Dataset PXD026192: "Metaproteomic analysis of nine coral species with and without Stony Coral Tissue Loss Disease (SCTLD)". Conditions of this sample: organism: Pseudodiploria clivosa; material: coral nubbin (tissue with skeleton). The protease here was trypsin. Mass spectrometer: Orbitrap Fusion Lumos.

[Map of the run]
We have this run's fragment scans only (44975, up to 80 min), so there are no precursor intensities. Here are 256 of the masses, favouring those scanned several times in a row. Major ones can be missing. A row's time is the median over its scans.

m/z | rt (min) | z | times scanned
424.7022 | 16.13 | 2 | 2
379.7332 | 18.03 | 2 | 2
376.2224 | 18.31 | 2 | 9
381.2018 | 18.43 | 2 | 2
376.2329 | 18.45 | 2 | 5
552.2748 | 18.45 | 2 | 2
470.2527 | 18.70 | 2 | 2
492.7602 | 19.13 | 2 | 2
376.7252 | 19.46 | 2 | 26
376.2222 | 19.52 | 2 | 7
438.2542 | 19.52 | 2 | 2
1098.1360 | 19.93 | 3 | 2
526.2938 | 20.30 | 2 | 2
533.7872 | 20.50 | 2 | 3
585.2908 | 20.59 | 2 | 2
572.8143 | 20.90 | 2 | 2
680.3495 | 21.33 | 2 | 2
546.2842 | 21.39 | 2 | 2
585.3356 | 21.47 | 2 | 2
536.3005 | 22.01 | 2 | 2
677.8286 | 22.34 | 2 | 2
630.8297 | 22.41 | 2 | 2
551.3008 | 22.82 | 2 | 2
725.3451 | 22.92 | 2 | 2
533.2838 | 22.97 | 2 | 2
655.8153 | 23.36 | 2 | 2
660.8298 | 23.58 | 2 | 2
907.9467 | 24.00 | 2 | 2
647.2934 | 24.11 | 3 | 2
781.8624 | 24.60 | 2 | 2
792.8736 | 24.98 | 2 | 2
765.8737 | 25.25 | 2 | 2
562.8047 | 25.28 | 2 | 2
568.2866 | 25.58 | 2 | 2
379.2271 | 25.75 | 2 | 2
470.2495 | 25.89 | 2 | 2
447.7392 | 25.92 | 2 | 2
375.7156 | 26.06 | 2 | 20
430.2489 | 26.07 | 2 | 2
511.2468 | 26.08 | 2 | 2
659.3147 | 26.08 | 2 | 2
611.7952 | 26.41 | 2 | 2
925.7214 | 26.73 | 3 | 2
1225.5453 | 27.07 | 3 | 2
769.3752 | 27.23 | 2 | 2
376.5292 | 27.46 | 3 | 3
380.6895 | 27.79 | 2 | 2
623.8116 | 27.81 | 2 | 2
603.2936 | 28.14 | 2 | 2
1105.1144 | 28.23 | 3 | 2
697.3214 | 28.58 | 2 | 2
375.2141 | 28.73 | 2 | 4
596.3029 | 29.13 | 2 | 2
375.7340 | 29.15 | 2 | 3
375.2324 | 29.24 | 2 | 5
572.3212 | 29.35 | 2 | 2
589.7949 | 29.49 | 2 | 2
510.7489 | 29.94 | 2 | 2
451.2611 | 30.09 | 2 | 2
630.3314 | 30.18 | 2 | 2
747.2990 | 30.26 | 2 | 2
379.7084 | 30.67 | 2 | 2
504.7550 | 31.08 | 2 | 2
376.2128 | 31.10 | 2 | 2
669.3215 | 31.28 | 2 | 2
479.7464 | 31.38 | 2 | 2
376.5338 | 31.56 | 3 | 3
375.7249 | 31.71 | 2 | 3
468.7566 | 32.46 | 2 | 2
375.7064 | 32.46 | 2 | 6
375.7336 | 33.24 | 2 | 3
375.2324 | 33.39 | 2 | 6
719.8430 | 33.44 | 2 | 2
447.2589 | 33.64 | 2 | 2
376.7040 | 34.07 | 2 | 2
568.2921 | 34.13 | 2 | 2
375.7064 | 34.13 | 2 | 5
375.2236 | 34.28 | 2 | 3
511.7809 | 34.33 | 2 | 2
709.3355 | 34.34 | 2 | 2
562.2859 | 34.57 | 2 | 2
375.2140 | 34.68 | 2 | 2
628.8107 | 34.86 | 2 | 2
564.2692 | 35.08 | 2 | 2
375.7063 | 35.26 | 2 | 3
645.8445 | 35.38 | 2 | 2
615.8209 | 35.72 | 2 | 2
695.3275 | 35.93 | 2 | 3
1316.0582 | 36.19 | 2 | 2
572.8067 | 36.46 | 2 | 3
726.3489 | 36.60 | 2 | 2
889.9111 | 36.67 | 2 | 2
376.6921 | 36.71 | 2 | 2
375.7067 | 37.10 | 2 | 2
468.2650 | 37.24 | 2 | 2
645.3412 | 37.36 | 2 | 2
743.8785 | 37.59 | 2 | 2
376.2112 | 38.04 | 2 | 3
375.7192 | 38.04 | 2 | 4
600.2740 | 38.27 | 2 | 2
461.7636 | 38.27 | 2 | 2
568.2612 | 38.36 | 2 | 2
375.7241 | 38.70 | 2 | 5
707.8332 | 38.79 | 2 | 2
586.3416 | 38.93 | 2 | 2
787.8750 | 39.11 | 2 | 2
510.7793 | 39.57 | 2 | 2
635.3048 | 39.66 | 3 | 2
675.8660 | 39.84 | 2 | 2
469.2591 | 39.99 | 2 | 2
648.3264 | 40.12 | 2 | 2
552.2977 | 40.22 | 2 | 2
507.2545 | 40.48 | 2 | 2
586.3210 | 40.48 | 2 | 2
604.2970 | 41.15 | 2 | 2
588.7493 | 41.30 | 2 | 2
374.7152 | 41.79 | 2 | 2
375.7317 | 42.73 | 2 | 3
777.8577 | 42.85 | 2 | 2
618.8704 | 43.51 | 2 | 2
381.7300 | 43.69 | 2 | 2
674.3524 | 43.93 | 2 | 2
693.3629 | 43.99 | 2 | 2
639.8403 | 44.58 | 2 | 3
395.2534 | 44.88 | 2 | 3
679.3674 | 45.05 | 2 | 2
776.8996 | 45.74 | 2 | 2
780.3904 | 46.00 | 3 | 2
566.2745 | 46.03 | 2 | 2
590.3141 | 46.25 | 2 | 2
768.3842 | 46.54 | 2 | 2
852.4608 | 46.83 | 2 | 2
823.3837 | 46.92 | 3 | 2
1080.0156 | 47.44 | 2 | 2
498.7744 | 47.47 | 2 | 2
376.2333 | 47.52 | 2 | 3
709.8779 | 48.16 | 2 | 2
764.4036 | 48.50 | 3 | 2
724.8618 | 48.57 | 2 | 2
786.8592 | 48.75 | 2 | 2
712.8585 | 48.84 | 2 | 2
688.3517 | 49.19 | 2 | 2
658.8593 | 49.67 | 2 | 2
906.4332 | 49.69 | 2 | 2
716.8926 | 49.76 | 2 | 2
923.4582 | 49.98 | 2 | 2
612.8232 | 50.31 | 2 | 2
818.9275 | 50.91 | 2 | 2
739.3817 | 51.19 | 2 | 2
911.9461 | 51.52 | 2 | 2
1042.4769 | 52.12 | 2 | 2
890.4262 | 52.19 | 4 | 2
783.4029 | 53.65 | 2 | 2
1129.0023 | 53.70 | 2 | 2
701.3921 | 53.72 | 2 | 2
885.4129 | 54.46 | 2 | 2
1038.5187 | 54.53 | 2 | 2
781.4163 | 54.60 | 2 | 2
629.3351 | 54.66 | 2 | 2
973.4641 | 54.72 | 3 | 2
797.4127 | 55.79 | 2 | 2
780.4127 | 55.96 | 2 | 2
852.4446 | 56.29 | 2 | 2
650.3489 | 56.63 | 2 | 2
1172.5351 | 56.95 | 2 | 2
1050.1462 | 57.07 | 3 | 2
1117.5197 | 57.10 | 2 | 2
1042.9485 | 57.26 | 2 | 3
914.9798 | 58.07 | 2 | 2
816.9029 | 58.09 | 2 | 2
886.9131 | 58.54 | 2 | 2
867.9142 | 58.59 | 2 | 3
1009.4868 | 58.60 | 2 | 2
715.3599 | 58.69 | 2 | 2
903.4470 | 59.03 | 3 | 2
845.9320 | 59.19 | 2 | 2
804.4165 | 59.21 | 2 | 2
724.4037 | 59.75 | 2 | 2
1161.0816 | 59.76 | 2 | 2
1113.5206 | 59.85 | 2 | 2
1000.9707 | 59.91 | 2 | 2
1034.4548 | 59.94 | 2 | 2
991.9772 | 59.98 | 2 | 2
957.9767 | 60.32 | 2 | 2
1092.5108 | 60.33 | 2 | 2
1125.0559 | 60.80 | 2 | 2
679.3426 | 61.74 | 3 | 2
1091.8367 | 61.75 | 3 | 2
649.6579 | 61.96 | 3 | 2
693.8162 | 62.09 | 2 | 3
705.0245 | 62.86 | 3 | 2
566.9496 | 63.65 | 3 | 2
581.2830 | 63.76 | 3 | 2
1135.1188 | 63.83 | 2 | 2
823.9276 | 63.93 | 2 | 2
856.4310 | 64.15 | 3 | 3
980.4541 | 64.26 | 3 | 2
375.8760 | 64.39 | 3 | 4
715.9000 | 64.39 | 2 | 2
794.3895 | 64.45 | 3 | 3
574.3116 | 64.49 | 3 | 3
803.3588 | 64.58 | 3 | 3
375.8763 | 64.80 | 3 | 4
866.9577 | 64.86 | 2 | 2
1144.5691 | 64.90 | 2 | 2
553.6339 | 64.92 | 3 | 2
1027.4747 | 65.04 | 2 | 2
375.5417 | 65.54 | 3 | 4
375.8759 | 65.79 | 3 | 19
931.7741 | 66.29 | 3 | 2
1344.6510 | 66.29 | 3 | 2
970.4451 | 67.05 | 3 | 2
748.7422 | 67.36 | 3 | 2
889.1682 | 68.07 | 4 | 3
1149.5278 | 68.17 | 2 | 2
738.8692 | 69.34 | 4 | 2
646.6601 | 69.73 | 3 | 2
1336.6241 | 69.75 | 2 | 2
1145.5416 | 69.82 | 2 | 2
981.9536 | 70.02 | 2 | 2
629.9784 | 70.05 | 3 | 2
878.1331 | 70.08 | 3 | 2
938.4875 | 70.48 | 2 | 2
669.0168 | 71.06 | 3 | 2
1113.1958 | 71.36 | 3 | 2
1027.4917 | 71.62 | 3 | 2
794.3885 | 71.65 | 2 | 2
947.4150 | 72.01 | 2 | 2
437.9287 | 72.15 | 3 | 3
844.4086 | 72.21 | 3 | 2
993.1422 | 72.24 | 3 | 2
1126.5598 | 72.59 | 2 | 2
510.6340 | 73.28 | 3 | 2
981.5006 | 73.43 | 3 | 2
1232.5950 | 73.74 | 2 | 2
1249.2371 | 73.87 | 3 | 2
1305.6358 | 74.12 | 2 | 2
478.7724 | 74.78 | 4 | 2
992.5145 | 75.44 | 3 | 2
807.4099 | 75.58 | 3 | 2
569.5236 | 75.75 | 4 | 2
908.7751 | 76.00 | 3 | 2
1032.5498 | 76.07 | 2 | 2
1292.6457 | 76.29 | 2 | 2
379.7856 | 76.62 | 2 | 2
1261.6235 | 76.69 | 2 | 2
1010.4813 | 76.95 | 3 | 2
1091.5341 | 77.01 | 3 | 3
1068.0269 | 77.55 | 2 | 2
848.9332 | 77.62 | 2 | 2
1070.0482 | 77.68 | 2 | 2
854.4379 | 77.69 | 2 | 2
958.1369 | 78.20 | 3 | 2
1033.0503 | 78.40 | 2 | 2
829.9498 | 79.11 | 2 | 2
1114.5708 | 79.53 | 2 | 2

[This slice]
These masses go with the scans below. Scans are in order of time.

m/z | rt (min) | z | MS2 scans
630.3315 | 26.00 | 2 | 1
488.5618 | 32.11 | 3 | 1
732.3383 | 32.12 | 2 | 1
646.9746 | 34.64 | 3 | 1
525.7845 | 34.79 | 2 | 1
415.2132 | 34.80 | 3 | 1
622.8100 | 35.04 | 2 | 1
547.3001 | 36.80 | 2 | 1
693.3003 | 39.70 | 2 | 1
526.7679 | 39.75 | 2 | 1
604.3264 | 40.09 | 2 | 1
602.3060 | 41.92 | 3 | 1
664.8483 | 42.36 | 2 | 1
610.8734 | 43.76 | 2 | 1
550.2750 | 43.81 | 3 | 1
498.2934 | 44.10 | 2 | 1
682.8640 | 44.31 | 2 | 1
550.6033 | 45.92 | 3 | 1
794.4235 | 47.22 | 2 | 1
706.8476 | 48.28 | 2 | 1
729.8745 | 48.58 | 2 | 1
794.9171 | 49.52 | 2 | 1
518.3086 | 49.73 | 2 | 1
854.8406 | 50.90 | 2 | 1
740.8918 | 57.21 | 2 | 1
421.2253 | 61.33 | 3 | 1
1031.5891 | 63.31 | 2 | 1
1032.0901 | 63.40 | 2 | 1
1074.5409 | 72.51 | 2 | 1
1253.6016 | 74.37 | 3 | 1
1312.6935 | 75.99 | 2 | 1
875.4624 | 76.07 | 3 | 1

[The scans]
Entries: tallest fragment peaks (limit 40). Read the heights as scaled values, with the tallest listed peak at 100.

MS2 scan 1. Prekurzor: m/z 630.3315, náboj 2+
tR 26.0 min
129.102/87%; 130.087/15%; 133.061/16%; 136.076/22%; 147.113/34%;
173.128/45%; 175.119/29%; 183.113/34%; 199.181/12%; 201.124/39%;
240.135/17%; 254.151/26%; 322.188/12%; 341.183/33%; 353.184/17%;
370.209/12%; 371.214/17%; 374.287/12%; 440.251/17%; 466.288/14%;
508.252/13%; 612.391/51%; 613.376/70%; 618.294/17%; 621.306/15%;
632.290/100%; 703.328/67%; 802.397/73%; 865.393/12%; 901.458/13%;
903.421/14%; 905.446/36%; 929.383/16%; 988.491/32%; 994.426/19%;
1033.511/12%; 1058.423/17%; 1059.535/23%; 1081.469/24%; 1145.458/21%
Possible identities: {"VTASVVAPSGDEK": "confident, 99%"}
Matched peaks: 632.290: y6, 129.102: y1-H2O, 802.397: y8, 703.328: y7, 173.128: a2, 201.124: b2, 183.113: b2-H2O, 147.113: y1, 341.183: b4-H2O, 988.491: y10, 254.151: b3-H2O, 1059.535: y11, 440.251: b5-H2O, 130.087: y1-NH3, 901.458: y9

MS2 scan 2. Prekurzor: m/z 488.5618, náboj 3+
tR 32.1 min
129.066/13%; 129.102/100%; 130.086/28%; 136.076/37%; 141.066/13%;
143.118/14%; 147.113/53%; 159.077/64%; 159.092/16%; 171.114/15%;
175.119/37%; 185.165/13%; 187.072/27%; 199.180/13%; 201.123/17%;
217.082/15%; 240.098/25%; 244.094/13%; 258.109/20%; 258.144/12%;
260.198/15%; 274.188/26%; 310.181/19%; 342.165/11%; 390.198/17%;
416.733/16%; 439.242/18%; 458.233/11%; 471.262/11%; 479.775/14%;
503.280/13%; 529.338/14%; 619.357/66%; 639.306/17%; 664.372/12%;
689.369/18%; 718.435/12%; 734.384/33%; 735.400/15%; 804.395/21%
Possible identities: {"DADETKN(+0.98)WINEK": "confident, 98%"}
Matched peaks: 129.102: y1-H2O, 159.077: a2, 147.113: y1, 130.086: y1-NH3, 187.072: b2, 804.395: y6, 689.369: y5, 390.198: y3, 639.306: y10^2, 159.092: Imm-W, 503.280: y4, 258.144: y2-H2O, 458.233: y7-NH3^2

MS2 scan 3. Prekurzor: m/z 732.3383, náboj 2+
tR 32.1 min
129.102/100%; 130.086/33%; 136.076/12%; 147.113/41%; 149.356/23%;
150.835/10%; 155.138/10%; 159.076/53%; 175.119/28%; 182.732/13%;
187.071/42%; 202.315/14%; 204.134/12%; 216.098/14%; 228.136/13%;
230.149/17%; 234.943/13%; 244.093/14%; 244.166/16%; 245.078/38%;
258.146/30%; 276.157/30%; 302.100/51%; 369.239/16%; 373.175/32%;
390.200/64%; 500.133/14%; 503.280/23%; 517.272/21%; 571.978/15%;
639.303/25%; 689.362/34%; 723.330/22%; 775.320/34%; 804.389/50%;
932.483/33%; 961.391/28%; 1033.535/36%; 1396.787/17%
Same neutral mass as scan 2, in a different charge state and at about the same time. The peaks in common include scan 2's b2, y1, y3, y4, y5, y6 and y10^2.
Possible identities: {"DADETKN(+0.98)WINEK": "confident, 99%"}
Matched peaks: 129.102: y1-H2O, 390.200: y3, 159.076: a2, 302.100: b3, 804.389: y6, 187.071: b2, 147.113: y1, 245.078: DE internal, 1033.535: y8, 775.320: b7, 689.362: y5, 130.086: y1-NH3, 932.483: y7, 373.175: y3-NH3, 258.146: y2-H2O, 276.157: y2, 961.391: b8, 639.303: y10^2, 503.280: y4, 723.330: parent-H2O^2, 517.272: y8^2, 230.149: TK internal, 244.093: NE internal, 216.098: NE-CO internal, 228.136: IN internal

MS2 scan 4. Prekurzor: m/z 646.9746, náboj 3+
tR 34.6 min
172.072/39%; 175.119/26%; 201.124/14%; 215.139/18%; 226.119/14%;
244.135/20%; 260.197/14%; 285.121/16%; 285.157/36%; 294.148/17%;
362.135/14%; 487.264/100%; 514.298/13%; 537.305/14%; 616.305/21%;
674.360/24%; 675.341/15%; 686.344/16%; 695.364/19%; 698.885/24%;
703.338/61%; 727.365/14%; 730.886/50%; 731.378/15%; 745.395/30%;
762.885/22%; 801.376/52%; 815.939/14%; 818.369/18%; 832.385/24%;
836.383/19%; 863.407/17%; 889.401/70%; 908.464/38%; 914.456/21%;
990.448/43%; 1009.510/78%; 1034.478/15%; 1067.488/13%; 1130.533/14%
Possible identities: {"GFKVDN(+0.98)SSLTGESEPQSR": "likely, 80%", "another sequence or form": "unlikely, 20%"}
Matched peaks: 487.264: y4, 889.401: y8, 703.338: y6, 990.448: y9, 175.119: y1, 832.385: y7, 616.305: y5, 244.135: y4^2, 836.383: b8, 818.369: b8-H2O

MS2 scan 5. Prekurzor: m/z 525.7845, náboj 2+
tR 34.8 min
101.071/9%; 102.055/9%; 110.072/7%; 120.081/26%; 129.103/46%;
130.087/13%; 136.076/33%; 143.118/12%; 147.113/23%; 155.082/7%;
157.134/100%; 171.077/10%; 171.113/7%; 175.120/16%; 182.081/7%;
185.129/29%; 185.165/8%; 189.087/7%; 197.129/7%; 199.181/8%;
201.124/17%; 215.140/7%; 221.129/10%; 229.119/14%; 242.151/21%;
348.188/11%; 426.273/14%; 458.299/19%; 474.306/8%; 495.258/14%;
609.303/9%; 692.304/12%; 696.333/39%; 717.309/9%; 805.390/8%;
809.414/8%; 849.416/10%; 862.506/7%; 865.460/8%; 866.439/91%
Possible identities: {"AIGLSNFNSK": "confident, 99%"}
Matched peaks: 157.134: a2, 866.439: y8, 129.103: y1-H2O, 696.333: y6, 185.129: b2, 120.081: Imm-F, 147.113: y1, 242.151: b3, 201.124: LS internal, 495.258: y4, 130.087: y1-NH3, 143.118: IG-CO internal, 348.188: y3, 849.416: y8-NH3, 609.303: y5, 809.414: y7, 171.113: IG internal

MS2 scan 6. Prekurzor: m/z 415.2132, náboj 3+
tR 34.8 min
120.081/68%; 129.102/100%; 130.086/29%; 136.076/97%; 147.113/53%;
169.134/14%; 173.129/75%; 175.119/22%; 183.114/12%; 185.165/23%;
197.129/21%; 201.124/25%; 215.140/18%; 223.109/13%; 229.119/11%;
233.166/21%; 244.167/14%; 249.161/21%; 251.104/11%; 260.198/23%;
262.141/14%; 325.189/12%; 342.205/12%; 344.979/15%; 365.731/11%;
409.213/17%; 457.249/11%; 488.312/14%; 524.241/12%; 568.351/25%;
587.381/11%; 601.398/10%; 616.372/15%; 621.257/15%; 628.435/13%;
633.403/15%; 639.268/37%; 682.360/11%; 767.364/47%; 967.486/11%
Possible identities: {"IYSIKDDFDK": "confident, 99%"}
Matched peaks: 129.102: y1-H2O, 136.076: Imm-Y, 173.129: SI-CO internal, 120.081: Imm-F, 147.113: y1, 767.364: y6, 639.268: y5, 130.086: y1-NH3, 201.124: SI internal, 249.161: a2, 409.213: y3, 621.257: y5-H2O, 262.141: y2, 223.109: YS-CO internal, 524.241: y4, 183.114: SI-H2O internal, 251.104: YS internal, 967.486: y8

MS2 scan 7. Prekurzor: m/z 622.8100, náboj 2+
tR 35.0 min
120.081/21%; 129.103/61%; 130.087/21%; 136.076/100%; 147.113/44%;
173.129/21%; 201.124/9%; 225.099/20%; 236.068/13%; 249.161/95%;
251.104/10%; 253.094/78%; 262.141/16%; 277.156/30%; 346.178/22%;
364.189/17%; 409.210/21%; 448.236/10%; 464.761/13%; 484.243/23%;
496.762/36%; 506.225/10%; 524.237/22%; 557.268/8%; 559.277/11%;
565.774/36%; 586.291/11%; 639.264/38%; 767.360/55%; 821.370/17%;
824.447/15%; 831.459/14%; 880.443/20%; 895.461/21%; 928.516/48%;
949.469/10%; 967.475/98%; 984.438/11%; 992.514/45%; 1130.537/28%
Possible identities: {"IYSIKDDFDK at M+1": "probable, 90%"}
Matched peaks: 136.076: Imm-Y, 967.475: y8, 249.161: a2, 129.103: y1-H2O, 767.360: y6, 147.113: y1, 639.264: y5, 565.774: y9^2, 277.156: b2, 1130.537: y9, 484.243: y8^2, 524.237: y4, 346.178: b3-H2O, 409.210: y3, 173.129: SI-CO internal, 120.081: Imm-F, 130.087: y1-NH3, 880.443: y7, 364.189: b3, 262.141: y2, 506.225: y4-H2O, 251.104: YS internal, 949.469: y8-H2O, 201.124: SI internal

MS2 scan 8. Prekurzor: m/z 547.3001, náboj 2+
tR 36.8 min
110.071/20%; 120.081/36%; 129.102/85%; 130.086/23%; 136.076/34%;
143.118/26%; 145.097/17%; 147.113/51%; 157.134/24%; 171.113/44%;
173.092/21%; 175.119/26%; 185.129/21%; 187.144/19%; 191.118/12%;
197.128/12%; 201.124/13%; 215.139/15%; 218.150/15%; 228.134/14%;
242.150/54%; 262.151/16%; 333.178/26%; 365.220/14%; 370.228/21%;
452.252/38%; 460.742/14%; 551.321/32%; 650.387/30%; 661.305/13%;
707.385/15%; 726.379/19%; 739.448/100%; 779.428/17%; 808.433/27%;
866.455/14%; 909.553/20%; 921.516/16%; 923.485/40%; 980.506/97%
Possible identities: {"LGGSEVVSFAK": "confident, 99%"}
Matched peaks: 980.506: y10, 129.102: y1-H2O, 147.113: y1, 171.113: b2, 923.485: y9, 452.252: y4, 120.081: Imm-F, 551.321: y5, 650.387: y6, 143.118: a2, 130.086: y1-NH3, 779.428: y7, 218.150: y2, 866.455: y8, 228.134: b3, 365.220: y3, 201.124: y2-NH3

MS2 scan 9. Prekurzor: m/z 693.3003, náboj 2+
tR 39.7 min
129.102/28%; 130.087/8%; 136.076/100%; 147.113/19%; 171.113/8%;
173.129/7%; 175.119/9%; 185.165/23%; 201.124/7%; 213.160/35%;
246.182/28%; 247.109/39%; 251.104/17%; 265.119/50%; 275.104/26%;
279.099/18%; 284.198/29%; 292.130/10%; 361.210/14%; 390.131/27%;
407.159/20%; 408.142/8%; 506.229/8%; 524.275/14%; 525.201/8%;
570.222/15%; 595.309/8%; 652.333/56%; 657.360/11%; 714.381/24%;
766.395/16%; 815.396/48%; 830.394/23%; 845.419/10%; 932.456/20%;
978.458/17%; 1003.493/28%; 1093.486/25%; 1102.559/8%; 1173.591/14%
Possible identities: {"EYDYYGAYDVK": "confident, 99%"}
Matched peaks: 136.076: Imm-Y, 652.333: y6, 265.119: a2, 815.396: y7, 129.102: y1-H2O, 246.182: y2, 390.131: b3-H2O, 275.104: b2-H2O, 1093.486: y9, 407.159: GAYD internal, 147.113: y1, 279.099: YD internal, 978.458: y8, 251.104: YD-CO internal, 524.275: y4, 361.210: y3, 292.130: YGA internal, 595.309: y5, 130.087: y1-NH3, 408.142: b3

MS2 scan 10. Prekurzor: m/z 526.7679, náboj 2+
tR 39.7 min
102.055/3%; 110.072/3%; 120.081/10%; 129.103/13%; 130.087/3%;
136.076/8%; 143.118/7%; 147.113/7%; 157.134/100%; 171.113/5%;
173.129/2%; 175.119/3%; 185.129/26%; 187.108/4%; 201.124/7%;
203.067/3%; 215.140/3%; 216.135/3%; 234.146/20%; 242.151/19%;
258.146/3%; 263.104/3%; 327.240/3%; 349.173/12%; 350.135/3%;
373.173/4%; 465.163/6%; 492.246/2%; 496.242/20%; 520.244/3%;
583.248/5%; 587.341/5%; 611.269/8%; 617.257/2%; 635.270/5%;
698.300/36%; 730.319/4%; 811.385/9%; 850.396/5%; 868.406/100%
Relative to scan 5, this peptide measures about 1.97 Da heavier. Shared peaks include scan 5's b2, b3 and y1. Moved by the same mass: scan 5's y5 to 611.269, y6 to 698.300, y7 to 811.385, y8 to 868.406.
Possible identities: {"AIGLSN(+0.98)FN(+0.98)SK": "confident, 99%"}
Matched peaks: 868.406: y8, 157.134: a2, 698.300: y6, 185.129: b2, 496.242: y4, 234.146: y2, 242.151: b3, 129.103: y1-H2O, 349.173: y3, 120.081: Imm-F, 811.385: y7, 611.269: y5, 147.113: y1, 143.118: IG-CO internal, 201.124: LS internal, 465.163: SN(+0.98)FN(+0.98) internal, 850.396: y8-H2O, 171.113: IG internal, 373.173: GLSN(+0.98) internal, 263.104: N(+0.98)F internal, 350.135: SN(+0.98)F internal, 130.087: y1-NH3, 203.067: SN(+0.98) internal, 258.146: GLS internal, 216.135: y2-H2O, 173.129: LS-CO internal

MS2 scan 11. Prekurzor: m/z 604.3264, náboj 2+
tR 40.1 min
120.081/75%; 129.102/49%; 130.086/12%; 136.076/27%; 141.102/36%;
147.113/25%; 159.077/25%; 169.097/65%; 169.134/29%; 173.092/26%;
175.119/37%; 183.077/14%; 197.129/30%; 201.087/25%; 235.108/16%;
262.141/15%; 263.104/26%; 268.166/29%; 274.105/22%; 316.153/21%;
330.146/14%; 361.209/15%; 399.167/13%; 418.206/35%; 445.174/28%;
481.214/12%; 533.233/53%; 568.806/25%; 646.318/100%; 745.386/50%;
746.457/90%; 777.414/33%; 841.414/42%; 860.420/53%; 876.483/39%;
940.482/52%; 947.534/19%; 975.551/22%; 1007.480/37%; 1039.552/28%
Possible identities: {"APVVSM(+15.99)FVVDK": "confident, 99%"}
Matched peaks: 120.081: Imm-F, 169.097: b2, 940.482: y8, 129.102: y1-H2O, 841.414: y7, 876.483: y8-CH4SO, 141.102: a2, 777.414: y7-CH4SO, 268.166: b3, 1039.552: y9, 147.113: y1, 568.806: y10^2, 975.551: y9-CH4SO, 361.209: y3, 262.141: y2, 130.086: y1-NH3, 481.214: VSM(+15.99)F internal

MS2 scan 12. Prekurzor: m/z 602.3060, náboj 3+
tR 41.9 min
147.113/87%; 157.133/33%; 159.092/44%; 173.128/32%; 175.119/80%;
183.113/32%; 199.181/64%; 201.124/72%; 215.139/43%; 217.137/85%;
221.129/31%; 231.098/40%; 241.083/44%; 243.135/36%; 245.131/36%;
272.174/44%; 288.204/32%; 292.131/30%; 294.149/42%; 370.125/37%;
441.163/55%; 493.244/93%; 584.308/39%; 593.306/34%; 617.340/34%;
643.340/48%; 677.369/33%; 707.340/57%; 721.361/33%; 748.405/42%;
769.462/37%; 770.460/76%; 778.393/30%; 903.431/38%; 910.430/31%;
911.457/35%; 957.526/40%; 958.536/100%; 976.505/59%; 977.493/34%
Possible identities: {"EEEAIKLDGLN(+0.98)VAQM(+15.99)K": "likely, 75%", "another sequence or form": "unlikely, 25%"}
Matched peaks: 493.244: y4, 147.113: y1, 707.340: y6, 441.163: b4-H2O, 643.340: y6-CH4SO, 241.083: b2-H2O, 294.149: y2, 231.098: a2, 370.125: b3-H2O

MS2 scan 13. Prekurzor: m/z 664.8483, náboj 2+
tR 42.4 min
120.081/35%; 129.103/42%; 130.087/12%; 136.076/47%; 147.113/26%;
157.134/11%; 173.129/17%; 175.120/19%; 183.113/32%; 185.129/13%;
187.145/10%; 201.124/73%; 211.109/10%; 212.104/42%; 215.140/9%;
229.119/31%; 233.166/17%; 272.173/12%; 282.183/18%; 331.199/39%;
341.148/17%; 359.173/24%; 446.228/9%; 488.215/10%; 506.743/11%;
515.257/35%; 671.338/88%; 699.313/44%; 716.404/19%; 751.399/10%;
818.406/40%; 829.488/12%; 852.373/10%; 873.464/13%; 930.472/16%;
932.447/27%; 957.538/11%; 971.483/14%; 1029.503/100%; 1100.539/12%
Possible identities: {"LSVPNFPQDPSK": "confident, 99%"}
Matched peaks: 1029.503: y9, 671.338: y6, 201.124: b2, 699.313: PNFPQD internal, 129.103: y1-H2O, 212.104: PN internal, 818.406: y7, 331.199: y3, 515.257: y9^2, 120.081: Imm-F, 183.113: b2-H2O, 932.447: y8, 147.113: y1, 359.173: PNF internal, 282.183: b3-H2O, 341.148: PQD internal, 173.129: a2, 130.087: y1-NH3, 506.743: y9-NH3^2, 488.215: FPQD internal, 446.228: y4

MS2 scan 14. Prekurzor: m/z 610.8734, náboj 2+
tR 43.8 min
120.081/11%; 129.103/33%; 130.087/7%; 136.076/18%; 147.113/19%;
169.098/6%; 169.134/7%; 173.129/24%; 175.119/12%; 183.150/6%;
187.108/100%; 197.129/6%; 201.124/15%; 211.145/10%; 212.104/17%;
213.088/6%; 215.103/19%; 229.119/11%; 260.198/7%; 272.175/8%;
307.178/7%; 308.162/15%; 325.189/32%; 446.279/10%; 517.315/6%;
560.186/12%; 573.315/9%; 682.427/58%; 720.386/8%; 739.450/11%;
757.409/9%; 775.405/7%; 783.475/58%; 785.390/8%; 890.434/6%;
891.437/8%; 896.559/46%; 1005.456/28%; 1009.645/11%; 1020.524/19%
Possible identities: {"NPLITPVITPR": "confident, 99%"}
Matched peaks: 682.427: y6, 783.475: y7, 896.559: y8, 325.189: b3, 212.104: b2, 308.162: b3-NH3, 175.119: y1, 1009.645: y9, 272.175: y2, 307.178: b3-H2O

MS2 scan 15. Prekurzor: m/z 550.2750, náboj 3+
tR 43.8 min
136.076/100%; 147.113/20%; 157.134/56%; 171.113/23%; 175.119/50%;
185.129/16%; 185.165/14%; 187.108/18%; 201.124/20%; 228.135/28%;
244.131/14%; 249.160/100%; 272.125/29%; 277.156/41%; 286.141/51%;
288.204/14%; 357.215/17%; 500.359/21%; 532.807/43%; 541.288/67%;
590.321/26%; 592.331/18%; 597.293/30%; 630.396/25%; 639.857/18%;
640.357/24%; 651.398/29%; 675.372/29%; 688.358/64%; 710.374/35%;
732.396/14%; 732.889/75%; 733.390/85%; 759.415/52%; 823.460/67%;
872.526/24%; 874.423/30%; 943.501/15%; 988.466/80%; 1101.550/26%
Possible identities: {"LGDLYVNDAFGTAHR": "confident, 99%"}
Matched peaks: 136.076: Imm-Y, 988.466: y9, 541.288: y5, 688.358: y6, 286.141: b3, 175.119: y1, 874.423: y8, 171.113: b2

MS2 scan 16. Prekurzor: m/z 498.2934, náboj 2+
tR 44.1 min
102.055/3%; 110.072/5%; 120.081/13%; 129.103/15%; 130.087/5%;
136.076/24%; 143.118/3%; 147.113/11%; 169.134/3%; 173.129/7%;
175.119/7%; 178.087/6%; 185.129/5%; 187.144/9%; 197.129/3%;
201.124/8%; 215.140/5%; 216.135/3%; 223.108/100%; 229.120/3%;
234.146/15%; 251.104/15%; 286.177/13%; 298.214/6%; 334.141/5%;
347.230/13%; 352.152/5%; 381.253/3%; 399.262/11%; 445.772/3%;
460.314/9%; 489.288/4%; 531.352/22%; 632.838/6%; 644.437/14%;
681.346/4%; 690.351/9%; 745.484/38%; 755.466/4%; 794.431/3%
Possible identities: {"SYTLALLSK": "confident, 99%"}
Matched peaks: 223.108: a2, 745.484: y7, 136.076: Imm-Y, 531.352: y5, 251.104: b2, 234.146: y2, 129.103: y1-H2O, 644.437: y6, 286.177: TLA internal, 347.230: y3, 147.113: y1, 399.262: TLAL internal, 187.144: TL-CO internal, 460.314: y4, 201.124: LS internal, 173.129: LS-CO internal, 298.214: LAL internal, 352.152: b3, 130.087: y1-NH3, 215.140: TL internal, 185.129: LA internal, 334.141: b3-H2O, 489.288: parent-H2O^2, 216.135: y2-H2O, 197.129: TL-H2O internal, 445.772: y8-H2O^2

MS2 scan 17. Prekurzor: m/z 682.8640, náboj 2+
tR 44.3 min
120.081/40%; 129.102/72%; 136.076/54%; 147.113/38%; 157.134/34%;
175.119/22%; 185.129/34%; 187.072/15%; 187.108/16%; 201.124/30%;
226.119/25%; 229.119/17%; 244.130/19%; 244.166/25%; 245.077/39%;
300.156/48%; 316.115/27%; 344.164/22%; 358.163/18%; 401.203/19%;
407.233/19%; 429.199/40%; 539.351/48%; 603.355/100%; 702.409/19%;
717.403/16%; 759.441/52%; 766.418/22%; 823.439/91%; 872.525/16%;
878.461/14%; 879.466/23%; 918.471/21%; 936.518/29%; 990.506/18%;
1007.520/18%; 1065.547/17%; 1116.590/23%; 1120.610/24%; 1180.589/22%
Possible identities: {"IAN(+0.98)EIGYPVM(+15.99)IK": "confident, 99%"}
Matched peaks: 603.355: y5, 823.439: y7, 129.102: y1-H2O, 136.076: Imm-Y, 759.441: y7-CH4SO, 300.156: b3, 429.199: b4, 245.077: N(+0.98)E internal, 147.113: y1, 157.134: a2, 185.129: b2, 936.518: y8, 316.115: AN(+0.98)E internal, 1116.590: y10-CH4SO, 766.418: y6, 1180.589: y10, 344.164: PVM(+15.99) internal, 407.233: y3, 401.203: a4, 358.163: N(+0.98)EI internal, 872.525: y8-CH4SO, 187.072: AN(+0.98) internal

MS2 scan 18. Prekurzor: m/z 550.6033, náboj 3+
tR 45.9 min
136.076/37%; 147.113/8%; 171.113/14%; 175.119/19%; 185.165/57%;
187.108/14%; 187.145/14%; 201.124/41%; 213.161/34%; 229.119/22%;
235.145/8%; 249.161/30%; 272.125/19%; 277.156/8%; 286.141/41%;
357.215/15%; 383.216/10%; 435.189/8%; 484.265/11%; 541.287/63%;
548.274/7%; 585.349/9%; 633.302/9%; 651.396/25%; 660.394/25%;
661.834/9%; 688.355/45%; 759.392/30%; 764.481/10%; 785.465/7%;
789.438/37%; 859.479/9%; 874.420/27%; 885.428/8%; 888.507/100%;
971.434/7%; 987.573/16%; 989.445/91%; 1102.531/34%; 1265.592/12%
Relative to scan 15, the neutral mass is about 0.98 Da heavier. Shared peaks include scan 15's b2, b3, y1, y5, y6 and y8. Shifted by that mass: scan 15's y9 to 989.445.
Possible identities: {"LGDLYVN(+0.98)DAFGTAHR": "confident, 99%"}
Matched peaks: 989.445: y9, 541.287: y5, 688.355: y6, 286.141: b3, 136.076: Imm-Y, 759.392: y7, 874.420: y8, 175.119: y1, 171.113: b2, 484.265: y4, 383.216: y3, 971.434: y9-H2O

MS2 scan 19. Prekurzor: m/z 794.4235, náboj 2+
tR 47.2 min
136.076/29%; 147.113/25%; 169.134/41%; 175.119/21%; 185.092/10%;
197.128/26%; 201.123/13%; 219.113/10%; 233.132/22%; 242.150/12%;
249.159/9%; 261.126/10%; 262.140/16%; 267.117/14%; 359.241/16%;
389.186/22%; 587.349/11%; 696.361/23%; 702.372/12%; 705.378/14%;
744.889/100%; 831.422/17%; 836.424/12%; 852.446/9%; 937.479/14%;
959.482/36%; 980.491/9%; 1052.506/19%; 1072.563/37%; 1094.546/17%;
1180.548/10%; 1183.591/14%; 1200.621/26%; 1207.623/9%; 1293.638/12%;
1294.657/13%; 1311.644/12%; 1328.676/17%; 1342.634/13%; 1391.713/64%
Possible identities: {"VPPSINQFTQTLDK": "confident, 99%"}
Matched peaks: 744.889: y13^2, 1391.713: y12, 169.134: a2, 197.128: b2, 147.113: y1, 696.361: y12^2, 1094.546: y9, 262.140: y2, 705.378: y6, 201.123: SI internal, 1294.657: y11, 185.092: PS internal, 1207.623: y10, 852.446: y7

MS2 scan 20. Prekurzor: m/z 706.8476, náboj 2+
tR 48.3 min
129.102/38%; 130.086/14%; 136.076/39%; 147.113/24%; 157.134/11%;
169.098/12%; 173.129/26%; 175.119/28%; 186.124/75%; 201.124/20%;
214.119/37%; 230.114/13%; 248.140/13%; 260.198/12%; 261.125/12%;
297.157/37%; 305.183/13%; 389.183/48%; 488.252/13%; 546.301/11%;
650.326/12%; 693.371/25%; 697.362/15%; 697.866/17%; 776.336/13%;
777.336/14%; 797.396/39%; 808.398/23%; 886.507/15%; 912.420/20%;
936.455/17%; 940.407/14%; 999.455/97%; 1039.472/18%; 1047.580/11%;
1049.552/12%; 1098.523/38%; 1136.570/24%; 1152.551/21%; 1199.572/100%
Possible identities: {"NVTVSN(+0.98)FTTSWR": "confident, 99%"}
Matched peaks: 1199.572: y10, 999.455: y8, 186.124: a2, 797.396: y6, 1098.523: y9, 297.157: b3-H2O, 214.119: b2, 175.119: y1, 173.129: VT-CO internal, 912.420: y7, 201.124: VT internal, 650.326: y5

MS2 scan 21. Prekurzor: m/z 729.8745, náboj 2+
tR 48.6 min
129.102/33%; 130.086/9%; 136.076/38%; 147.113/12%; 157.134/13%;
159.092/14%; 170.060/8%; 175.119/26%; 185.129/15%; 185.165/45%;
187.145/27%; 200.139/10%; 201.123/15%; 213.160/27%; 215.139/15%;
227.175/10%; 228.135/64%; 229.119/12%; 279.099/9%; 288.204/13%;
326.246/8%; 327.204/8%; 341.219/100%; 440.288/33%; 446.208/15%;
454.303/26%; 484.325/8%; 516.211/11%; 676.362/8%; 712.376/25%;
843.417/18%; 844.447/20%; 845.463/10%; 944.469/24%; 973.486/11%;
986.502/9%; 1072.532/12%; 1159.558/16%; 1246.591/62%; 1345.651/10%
Possible identities: {"IVSSQTMGYFLGR": "confident, 99%"}
Matched peaks: 1246.591: y11, 185.165: a2, 136.076: Imm-Y, 213.160: b2, 175.119: y1, 712.376: y6, 944.469: y8, 843.417: y7, 1159.558: y10, 1072.532: y9, 1345.651: y12

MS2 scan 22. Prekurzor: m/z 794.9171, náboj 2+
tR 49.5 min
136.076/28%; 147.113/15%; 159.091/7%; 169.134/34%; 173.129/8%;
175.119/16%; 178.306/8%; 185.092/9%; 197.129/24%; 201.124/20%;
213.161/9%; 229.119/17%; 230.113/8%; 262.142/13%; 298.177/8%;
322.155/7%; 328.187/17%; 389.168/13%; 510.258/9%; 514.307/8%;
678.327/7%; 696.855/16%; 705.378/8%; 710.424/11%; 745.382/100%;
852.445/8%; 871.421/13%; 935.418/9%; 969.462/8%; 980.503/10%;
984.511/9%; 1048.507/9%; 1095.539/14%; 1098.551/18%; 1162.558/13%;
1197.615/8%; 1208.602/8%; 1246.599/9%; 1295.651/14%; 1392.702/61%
Relative to scan 19, the neutral mass is about 0.99 Da heavier. The peaks in common include that scan's b2, y1, y2, y6 and y7. Moved by the same mass, divided by the ion's charge: that scan's y9 to 1095.539, y11 to 1295.651, y12 to 1392.702, y12^2 to 696.855, y13^2 to 745.382.
Possible identities: {"VPPSIN(+0.98)QFTQTLDK": "confident, 98%"}
Matched peaks: 745.382: y13^2, 1392.702: y12, 169.134: a2, 197.129: b2, 201.124: SI internal, 229.119: IN(+0.98) internal, 696.855: y12^2, 147.113: y1, 1295.651: y11, 1095.539: y9, 262.142: y2, 980.503: y8, 510.258: PPSIN(+0.98) internal, 185.092: PS internal, 173.129: SI-CO internal, 230.113: TQ internal, 705.378: y6, 298.177: PSI internal, 852.445: y7

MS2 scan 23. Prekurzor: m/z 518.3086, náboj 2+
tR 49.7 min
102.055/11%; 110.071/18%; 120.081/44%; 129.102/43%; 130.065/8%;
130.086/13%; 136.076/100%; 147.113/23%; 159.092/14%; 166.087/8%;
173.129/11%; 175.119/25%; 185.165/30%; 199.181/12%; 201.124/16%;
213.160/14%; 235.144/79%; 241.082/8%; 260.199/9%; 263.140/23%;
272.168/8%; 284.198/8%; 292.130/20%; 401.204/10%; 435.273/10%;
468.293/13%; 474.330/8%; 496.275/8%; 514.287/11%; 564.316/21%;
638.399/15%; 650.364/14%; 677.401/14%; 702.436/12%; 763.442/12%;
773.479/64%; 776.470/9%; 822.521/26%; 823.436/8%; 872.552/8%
Possible identities: {"YVALN(+0.98)TLLK": "confident, 98%"}
Matched peaks: 136.076: Imm-Y, 235.144: a2, 773.479: y7, 129.102: y1-H2O, 263.140: b2, 147.113: y1, 130.086: y1-NH3, 702.436: y6, 401.204: ALN(+0.98)T internal, 260.199: y2, 284.198: VAL internal, 474.330: y4, 872.552: y8

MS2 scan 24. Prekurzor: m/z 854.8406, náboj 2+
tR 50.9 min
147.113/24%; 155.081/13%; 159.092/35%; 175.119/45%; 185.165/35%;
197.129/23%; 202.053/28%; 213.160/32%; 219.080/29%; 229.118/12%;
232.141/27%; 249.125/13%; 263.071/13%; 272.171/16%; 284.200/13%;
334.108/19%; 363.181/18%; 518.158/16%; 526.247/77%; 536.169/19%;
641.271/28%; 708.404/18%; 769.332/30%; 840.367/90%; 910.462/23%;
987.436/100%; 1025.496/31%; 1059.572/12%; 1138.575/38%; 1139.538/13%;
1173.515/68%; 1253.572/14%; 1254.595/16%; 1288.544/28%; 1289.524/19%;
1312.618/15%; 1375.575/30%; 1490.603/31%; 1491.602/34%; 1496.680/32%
Possible identities: {"AM(+15.99)DSDWFAQN(+0.98)YMGR": "confident, 99%"}
Matched peaks: 987.436: y8, 840.367: y7, 526.247: y4, 1173.515: y9, 175.119: y1, 159.092: Imm-W, 1491.602: y12 13C, 1490.603: y12, 1375.575: y11, 769.332: y6, 219.080: b2, 641.271: y5, 1288.544: y10, 232.141: y2, 536.169: b5, 334.108: b3, 363.181: y3, 518.158: b5-H2O, 263.071: M(+15.99)D internal, 155.081: b2-CH4SO

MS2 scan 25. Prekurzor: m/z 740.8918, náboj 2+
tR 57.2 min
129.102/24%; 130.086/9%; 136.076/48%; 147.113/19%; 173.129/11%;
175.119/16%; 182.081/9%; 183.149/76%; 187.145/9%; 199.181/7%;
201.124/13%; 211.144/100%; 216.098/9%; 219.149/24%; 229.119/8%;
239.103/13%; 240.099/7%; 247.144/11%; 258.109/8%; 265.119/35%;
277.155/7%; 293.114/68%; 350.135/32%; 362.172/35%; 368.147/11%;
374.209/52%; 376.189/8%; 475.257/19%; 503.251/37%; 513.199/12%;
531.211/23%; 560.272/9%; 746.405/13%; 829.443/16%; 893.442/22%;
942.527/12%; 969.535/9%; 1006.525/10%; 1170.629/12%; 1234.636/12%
Possible identities: {"VFDLLM(+15.99)NGSDLIK": "confident, 99%"}
Matched peaks: 374.209: LLM(+15.99) internal, 362.172: b3, 129.102: y1-H2O, 219.149: a2, 893.442: y8, 147.113: y1, 475.257: b4, 829.443: y8-CH4SO, 746.405: y7, 942.527: y9-CH4SO, 1234.636: y11, 247.144: b2, 1006.525: y9, 130.086: y1-NH3, 376.189: FDL internal

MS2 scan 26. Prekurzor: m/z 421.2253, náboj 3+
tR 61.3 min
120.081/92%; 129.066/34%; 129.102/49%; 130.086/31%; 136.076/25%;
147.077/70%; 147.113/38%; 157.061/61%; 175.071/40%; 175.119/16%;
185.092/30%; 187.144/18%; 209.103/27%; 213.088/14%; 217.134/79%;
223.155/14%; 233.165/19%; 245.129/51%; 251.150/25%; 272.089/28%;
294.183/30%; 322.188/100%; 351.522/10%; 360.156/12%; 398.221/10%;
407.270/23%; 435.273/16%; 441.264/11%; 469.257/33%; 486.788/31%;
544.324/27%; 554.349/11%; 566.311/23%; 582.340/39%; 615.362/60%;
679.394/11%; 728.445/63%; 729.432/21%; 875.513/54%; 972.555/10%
Possible identities: {"SSDPFIAHLFK": "confident, 99%"}
Matched peaks: 322.188: IAH internal, 120.081: Imm-F, 217.134: PF-CO internal, 147.077: a2, 728.445: y6, 157.061: b2-H2O, 615.362: y5, 875.513: y7, 245.129: PF internal, 129.102: y1-H2O, 175.071: b2, 147.113: y1, 469.257: FIAH internal, 486.788: y8^2, 130.086: y1-NH3, 185.092: DP-CO internal, 294.183: y2, 272.089: b3-H2O, 544.324: y4, 209.103: AH internal, 251.150: HL internal, 407.270: y3, 566.311: PFIAH internal, 435.273: IAHL internal, 213.088: DP internal, 223.155: HL-CO internal, 360.156: DPF internal, 679.394: PFIAHL internal, 398.221: HLF internal

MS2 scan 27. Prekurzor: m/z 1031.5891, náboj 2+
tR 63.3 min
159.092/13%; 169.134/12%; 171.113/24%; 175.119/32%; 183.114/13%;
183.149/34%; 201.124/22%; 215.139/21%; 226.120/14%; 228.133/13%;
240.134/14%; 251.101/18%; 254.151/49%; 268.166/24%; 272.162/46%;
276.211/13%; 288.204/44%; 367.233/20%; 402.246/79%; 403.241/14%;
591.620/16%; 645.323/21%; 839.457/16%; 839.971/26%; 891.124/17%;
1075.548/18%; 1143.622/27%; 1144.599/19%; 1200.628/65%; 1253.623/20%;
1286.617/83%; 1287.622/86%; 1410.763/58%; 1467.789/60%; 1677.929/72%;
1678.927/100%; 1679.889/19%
Possible identities: {"AVTLPLGPIGGGSIALAGDGGLR": "confident, 99%"}
Matched peaks: 1678.927: y19 13C, 402.246: y4, 1677.929: y19, 1200.628: y14, 1467.789: y17, 1410.763: y16, 254.151: b3-H2O, 272.162: b3, 288.204: y2, 175.119: y1, 1143.622: y13, 171.113: b2, 268.166: PLG internal, 201.124: VT internal, 215.139: TL internal, 645.323: y7, 367.233: b4-H2O, 839.457: y19^2, 228.133: IGG internal, 183.114: VT-H2O internal

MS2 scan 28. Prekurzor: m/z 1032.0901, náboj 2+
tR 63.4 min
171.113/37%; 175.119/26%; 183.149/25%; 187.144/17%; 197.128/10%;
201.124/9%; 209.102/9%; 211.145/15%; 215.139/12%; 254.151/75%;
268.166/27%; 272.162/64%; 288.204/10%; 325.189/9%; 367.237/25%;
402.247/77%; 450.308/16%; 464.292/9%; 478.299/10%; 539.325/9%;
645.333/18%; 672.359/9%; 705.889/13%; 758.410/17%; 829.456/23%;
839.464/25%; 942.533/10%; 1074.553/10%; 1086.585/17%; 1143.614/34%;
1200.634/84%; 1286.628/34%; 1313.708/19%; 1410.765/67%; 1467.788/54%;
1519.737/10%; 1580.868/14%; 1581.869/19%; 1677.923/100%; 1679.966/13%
Possible identities: {"AVTLPLGPIGGGSIALAGDGGLR at M+1": "confident, 99%"}
Matched peaks: 1677.923: y19, 1200.634: y14, 402.247: y4, 254.151: b3-H2O, 1410.765: y16, 272.162: b3, 1467.788: y17, 171.113: b2, 1143.614: y13, 268.166: PLG internal, 175.119: y1, 367.237: b4-H2O, 183.149: LP-CO internal, 839.464: y19^2, 829.456: y9, 1313.708: y15, 1581.869: y18 13C, 645.333: y7, 758.410: y8, 1086.585: y12, 187.144: TL-CO internal, 211.145: LP internal, 1580.868: y18, 705.889: y16^2, 215.139: TL internal, 288.204: y2, 197.128: TL-H2O internal, 942.533: y10, 201.124: VT internal, 325.189: GPIG internal, 464.292: b5-H2O

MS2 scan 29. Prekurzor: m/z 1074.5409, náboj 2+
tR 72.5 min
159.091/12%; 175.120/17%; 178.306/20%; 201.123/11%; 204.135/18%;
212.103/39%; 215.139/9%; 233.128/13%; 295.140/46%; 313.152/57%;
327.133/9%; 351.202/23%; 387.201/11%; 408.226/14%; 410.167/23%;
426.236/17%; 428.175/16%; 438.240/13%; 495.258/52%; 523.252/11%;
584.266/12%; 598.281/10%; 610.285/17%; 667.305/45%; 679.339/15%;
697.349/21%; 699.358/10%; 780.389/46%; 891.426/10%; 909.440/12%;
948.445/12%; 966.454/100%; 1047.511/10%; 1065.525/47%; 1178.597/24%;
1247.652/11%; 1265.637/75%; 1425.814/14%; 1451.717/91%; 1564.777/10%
Possible identities: {"GVDPNTIWSLVGELGDGSFGK": "confident, 99%"}
Matched peaks: 966.454: y10, 1451.717: y14, 1265.637: y13, 313.152: PNT internal, 495.258: y5, 1065.525: y11, 295.140: PNT-H2O internal, 780.389: y8, 667.305: y7, 212.103: PN internal, 1178.597: y12, 351.202: y3, 697.349: b7, 204.135: y2, 610.285: y6, 426.236: PNTI internal, 428.175: DPNT internal, 679.339: b7-H2O, 438.240: y4, 159.091: Imm-W, 584.266: b6, 909.440: y9, 948.445: y10-H2O, 201.123: SL internal, 387.201: IWS internal, 1564.777: y15, 1047.511: y11-H2O, 891.426: y9-H2O, 215.139: TI internal

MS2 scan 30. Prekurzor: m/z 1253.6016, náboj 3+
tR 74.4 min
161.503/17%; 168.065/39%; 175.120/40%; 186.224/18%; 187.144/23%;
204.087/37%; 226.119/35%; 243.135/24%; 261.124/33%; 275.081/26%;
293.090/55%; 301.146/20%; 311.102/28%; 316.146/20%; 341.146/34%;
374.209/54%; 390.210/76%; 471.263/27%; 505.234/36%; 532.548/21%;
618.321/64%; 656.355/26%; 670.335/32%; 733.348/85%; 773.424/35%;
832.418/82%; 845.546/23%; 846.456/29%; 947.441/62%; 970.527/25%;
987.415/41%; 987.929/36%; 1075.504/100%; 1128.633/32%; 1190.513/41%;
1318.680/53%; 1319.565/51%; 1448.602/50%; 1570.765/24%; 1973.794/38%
Possible identities: {"TLPYLVSN(+0.98)VIELLDVDPQDNAEEDGAN(+0.98)VDLDSQR": "possible, 55%", "TLPYLVSNVIELLDVDPQDNAEEDGAN(+0.98)VDLDSQR at M+1": "unlikely, 20%", "another sequence or form": "unlikely, 25%"}
A deamidated peptide is hard to tell from a heavier isotope of the unmodified one.
Matched peaks, taking the likeliest candidate: 1075.504: y10, 733.348: y6, 832.418: y7, 390.210: y3, 618.321: y5, 947.441: y8, 374.209: LPY internal, 1319.565: y12, 1448.602: y13, 1190.513: y11, 987.415: y18^2, 175.120: y1, 1973.794: y18, 505.234: y4, 226.119: PQ internal, 341.146: DPQ internal, 261.124: PY internal, 970.527: b9-H2O, 243.135: IE internal, 187.144: a2, 301.146: y5-NH3^2

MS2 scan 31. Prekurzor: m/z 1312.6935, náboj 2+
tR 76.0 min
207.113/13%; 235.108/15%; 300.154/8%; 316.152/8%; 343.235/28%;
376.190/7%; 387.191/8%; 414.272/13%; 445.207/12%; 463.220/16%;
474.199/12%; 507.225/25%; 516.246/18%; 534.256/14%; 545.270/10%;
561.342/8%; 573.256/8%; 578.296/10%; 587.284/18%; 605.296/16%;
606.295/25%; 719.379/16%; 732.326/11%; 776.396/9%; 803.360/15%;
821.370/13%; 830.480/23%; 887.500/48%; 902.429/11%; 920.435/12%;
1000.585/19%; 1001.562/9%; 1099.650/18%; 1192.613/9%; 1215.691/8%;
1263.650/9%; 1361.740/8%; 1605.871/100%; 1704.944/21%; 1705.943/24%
Possible identities: {"SFLDAASEVVPFFDVLGPTAFAPVK": "confident, 99%"}
Matched peaks: 1605.871: y15, 887.500: y9, 343.235: y3, 606.295: PFFDV internal, 507.225: PFFD internal, 1705.943: y16 13C, 830.480: y8, 1704.944: y16, 1000.585: y10, 1099.650: y11, 516.246: b5-H2O, 587.284: b6-H2O, 605.296: b6, 719.379: PFFDVL internal, 463.220: b4, 803.360: b8-H2O, 235.108: b2, 534.256: b5, 821.370: b8, 414.272: y4, 207.113: a2, 920.435: b9, 445.207: b4-H2O, 902.429: b9-H2O, 1361.740: y13, 387.191: ASEV internal, 316.152: SEV internal, 561.342: y5, 300.154: LDA internal, 376.190: FLD internal

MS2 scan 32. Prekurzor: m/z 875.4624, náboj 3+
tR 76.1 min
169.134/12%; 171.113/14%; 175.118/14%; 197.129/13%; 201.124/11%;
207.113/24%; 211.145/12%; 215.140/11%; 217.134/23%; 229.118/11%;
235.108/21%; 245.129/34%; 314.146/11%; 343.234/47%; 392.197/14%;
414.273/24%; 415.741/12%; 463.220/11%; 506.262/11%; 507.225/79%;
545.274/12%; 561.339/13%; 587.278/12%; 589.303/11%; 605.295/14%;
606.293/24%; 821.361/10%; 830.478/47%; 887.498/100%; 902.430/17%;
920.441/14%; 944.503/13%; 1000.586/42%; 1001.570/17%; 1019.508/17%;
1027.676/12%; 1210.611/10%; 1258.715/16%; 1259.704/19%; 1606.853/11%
The same neutral mass as scan 31, at another charge and at about the same time. Recurring here: that scan's b8, b9, y3, y4, y5, y8, y9 and y10.
Possible identities: {"SFLDAASEVVPFFDVLGPTAFAPVK": "confident, 99%"}
Matched peaks: 887.498: y9, 507.225: PFFD internal, 830.478: y8, 343.234: y3, 1000.586: y10, 245.129: PF internal, 207.113: a2, 606.293: PFFDV internal, 414.273: y4, 217.134: PF-CO internal, 235.108: b2, 902.430: b9-H2O, 1019.508: b10, 171.113: LG internal, 920.441: b9, 605.295: b6, 392.197: PFF internal, 561.339: y5, 197.129: VP internal, 415.741: y8^2, 169.134: VP-CO internal, 587.278: b6-H2O, 463.220: b4, 201.124: LD-CO internal, 229.118: LD internal, 821.361: b8

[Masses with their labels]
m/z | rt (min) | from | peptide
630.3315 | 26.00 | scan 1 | VTASVVAPSGDEK
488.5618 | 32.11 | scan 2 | DADETKN(+0.98)WINEK
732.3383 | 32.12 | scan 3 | DADETKN(+0.98)WINEK
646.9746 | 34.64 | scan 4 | GFKVDN(+0.98)SSLTGESEPQSR (uncertain)
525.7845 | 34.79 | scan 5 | AIGLSNFNSK
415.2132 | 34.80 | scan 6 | IYSIKDDFDK
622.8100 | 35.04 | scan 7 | IYSIKDDFDK at M+1
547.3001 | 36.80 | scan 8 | LGGSEVVSFAK
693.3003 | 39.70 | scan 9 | EYDYYGAYDVK
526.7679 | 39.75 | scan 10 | AIGLSN(+0.98)FN(+0.98)SK
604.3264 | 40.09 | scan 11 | APVVSM(+15.99)FVVDK
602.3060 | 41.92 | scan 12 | EEEAIKLDGLN(+0.98)VAQM(+15.99)K (uncertain)
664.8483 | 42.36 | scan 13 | LSVPNFPQDPSK
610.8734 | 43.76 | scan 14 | NPLITPVITPR
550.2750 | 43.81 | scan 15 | LGDLYVNDAFGTAHR
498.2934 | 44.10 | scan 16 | SYTLALLSK
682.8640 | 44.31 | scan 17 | IAN(+0.98)EIGYPVM(+15.99)IK
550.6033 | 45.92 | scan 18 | LGDLYVN(+0.98)DAFGTAHR
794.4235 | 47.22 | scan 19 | VPPSINQFTQTLDK
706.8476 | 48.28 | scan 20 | NVTVSN(+0.98)FTTSWR
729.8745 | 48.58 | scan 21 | IVSSQTMGYFLGR
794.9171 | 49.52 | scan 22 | VPPSIN(+0.98)QFTQTLDK
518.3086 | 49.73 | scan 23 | YVALN(+0.98)TLLK
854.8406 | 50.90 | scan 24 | AM(+15.99)DSDWFAQN(+0.98)YMGR
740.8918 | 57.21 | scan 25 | VFDLLM(+15.99)NGSDLIK
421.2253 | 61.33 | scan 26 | SSDPFIAHLFK
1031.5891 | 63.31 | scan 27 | AVTLPLGPIGGGSIALAGDGGLR
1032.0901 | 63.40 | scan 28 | AVTLPLGPIGGGSIALAGDGGLR at M+1
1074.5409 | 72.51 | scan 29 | GVDPNTIWSLVGELGDGSFGK
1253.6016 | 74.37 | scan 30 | TLPYLVSN(+0.98)VIELLDVDPQDNAEEDGAN(+0.98)VDLDSQR (uncertain)
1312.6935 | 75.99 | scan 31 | SFLDAASEVVPFFDVLGPTAFAPVK
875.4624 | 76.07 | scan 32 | SFLDAASEVVPFFDVLGPTAFAPVK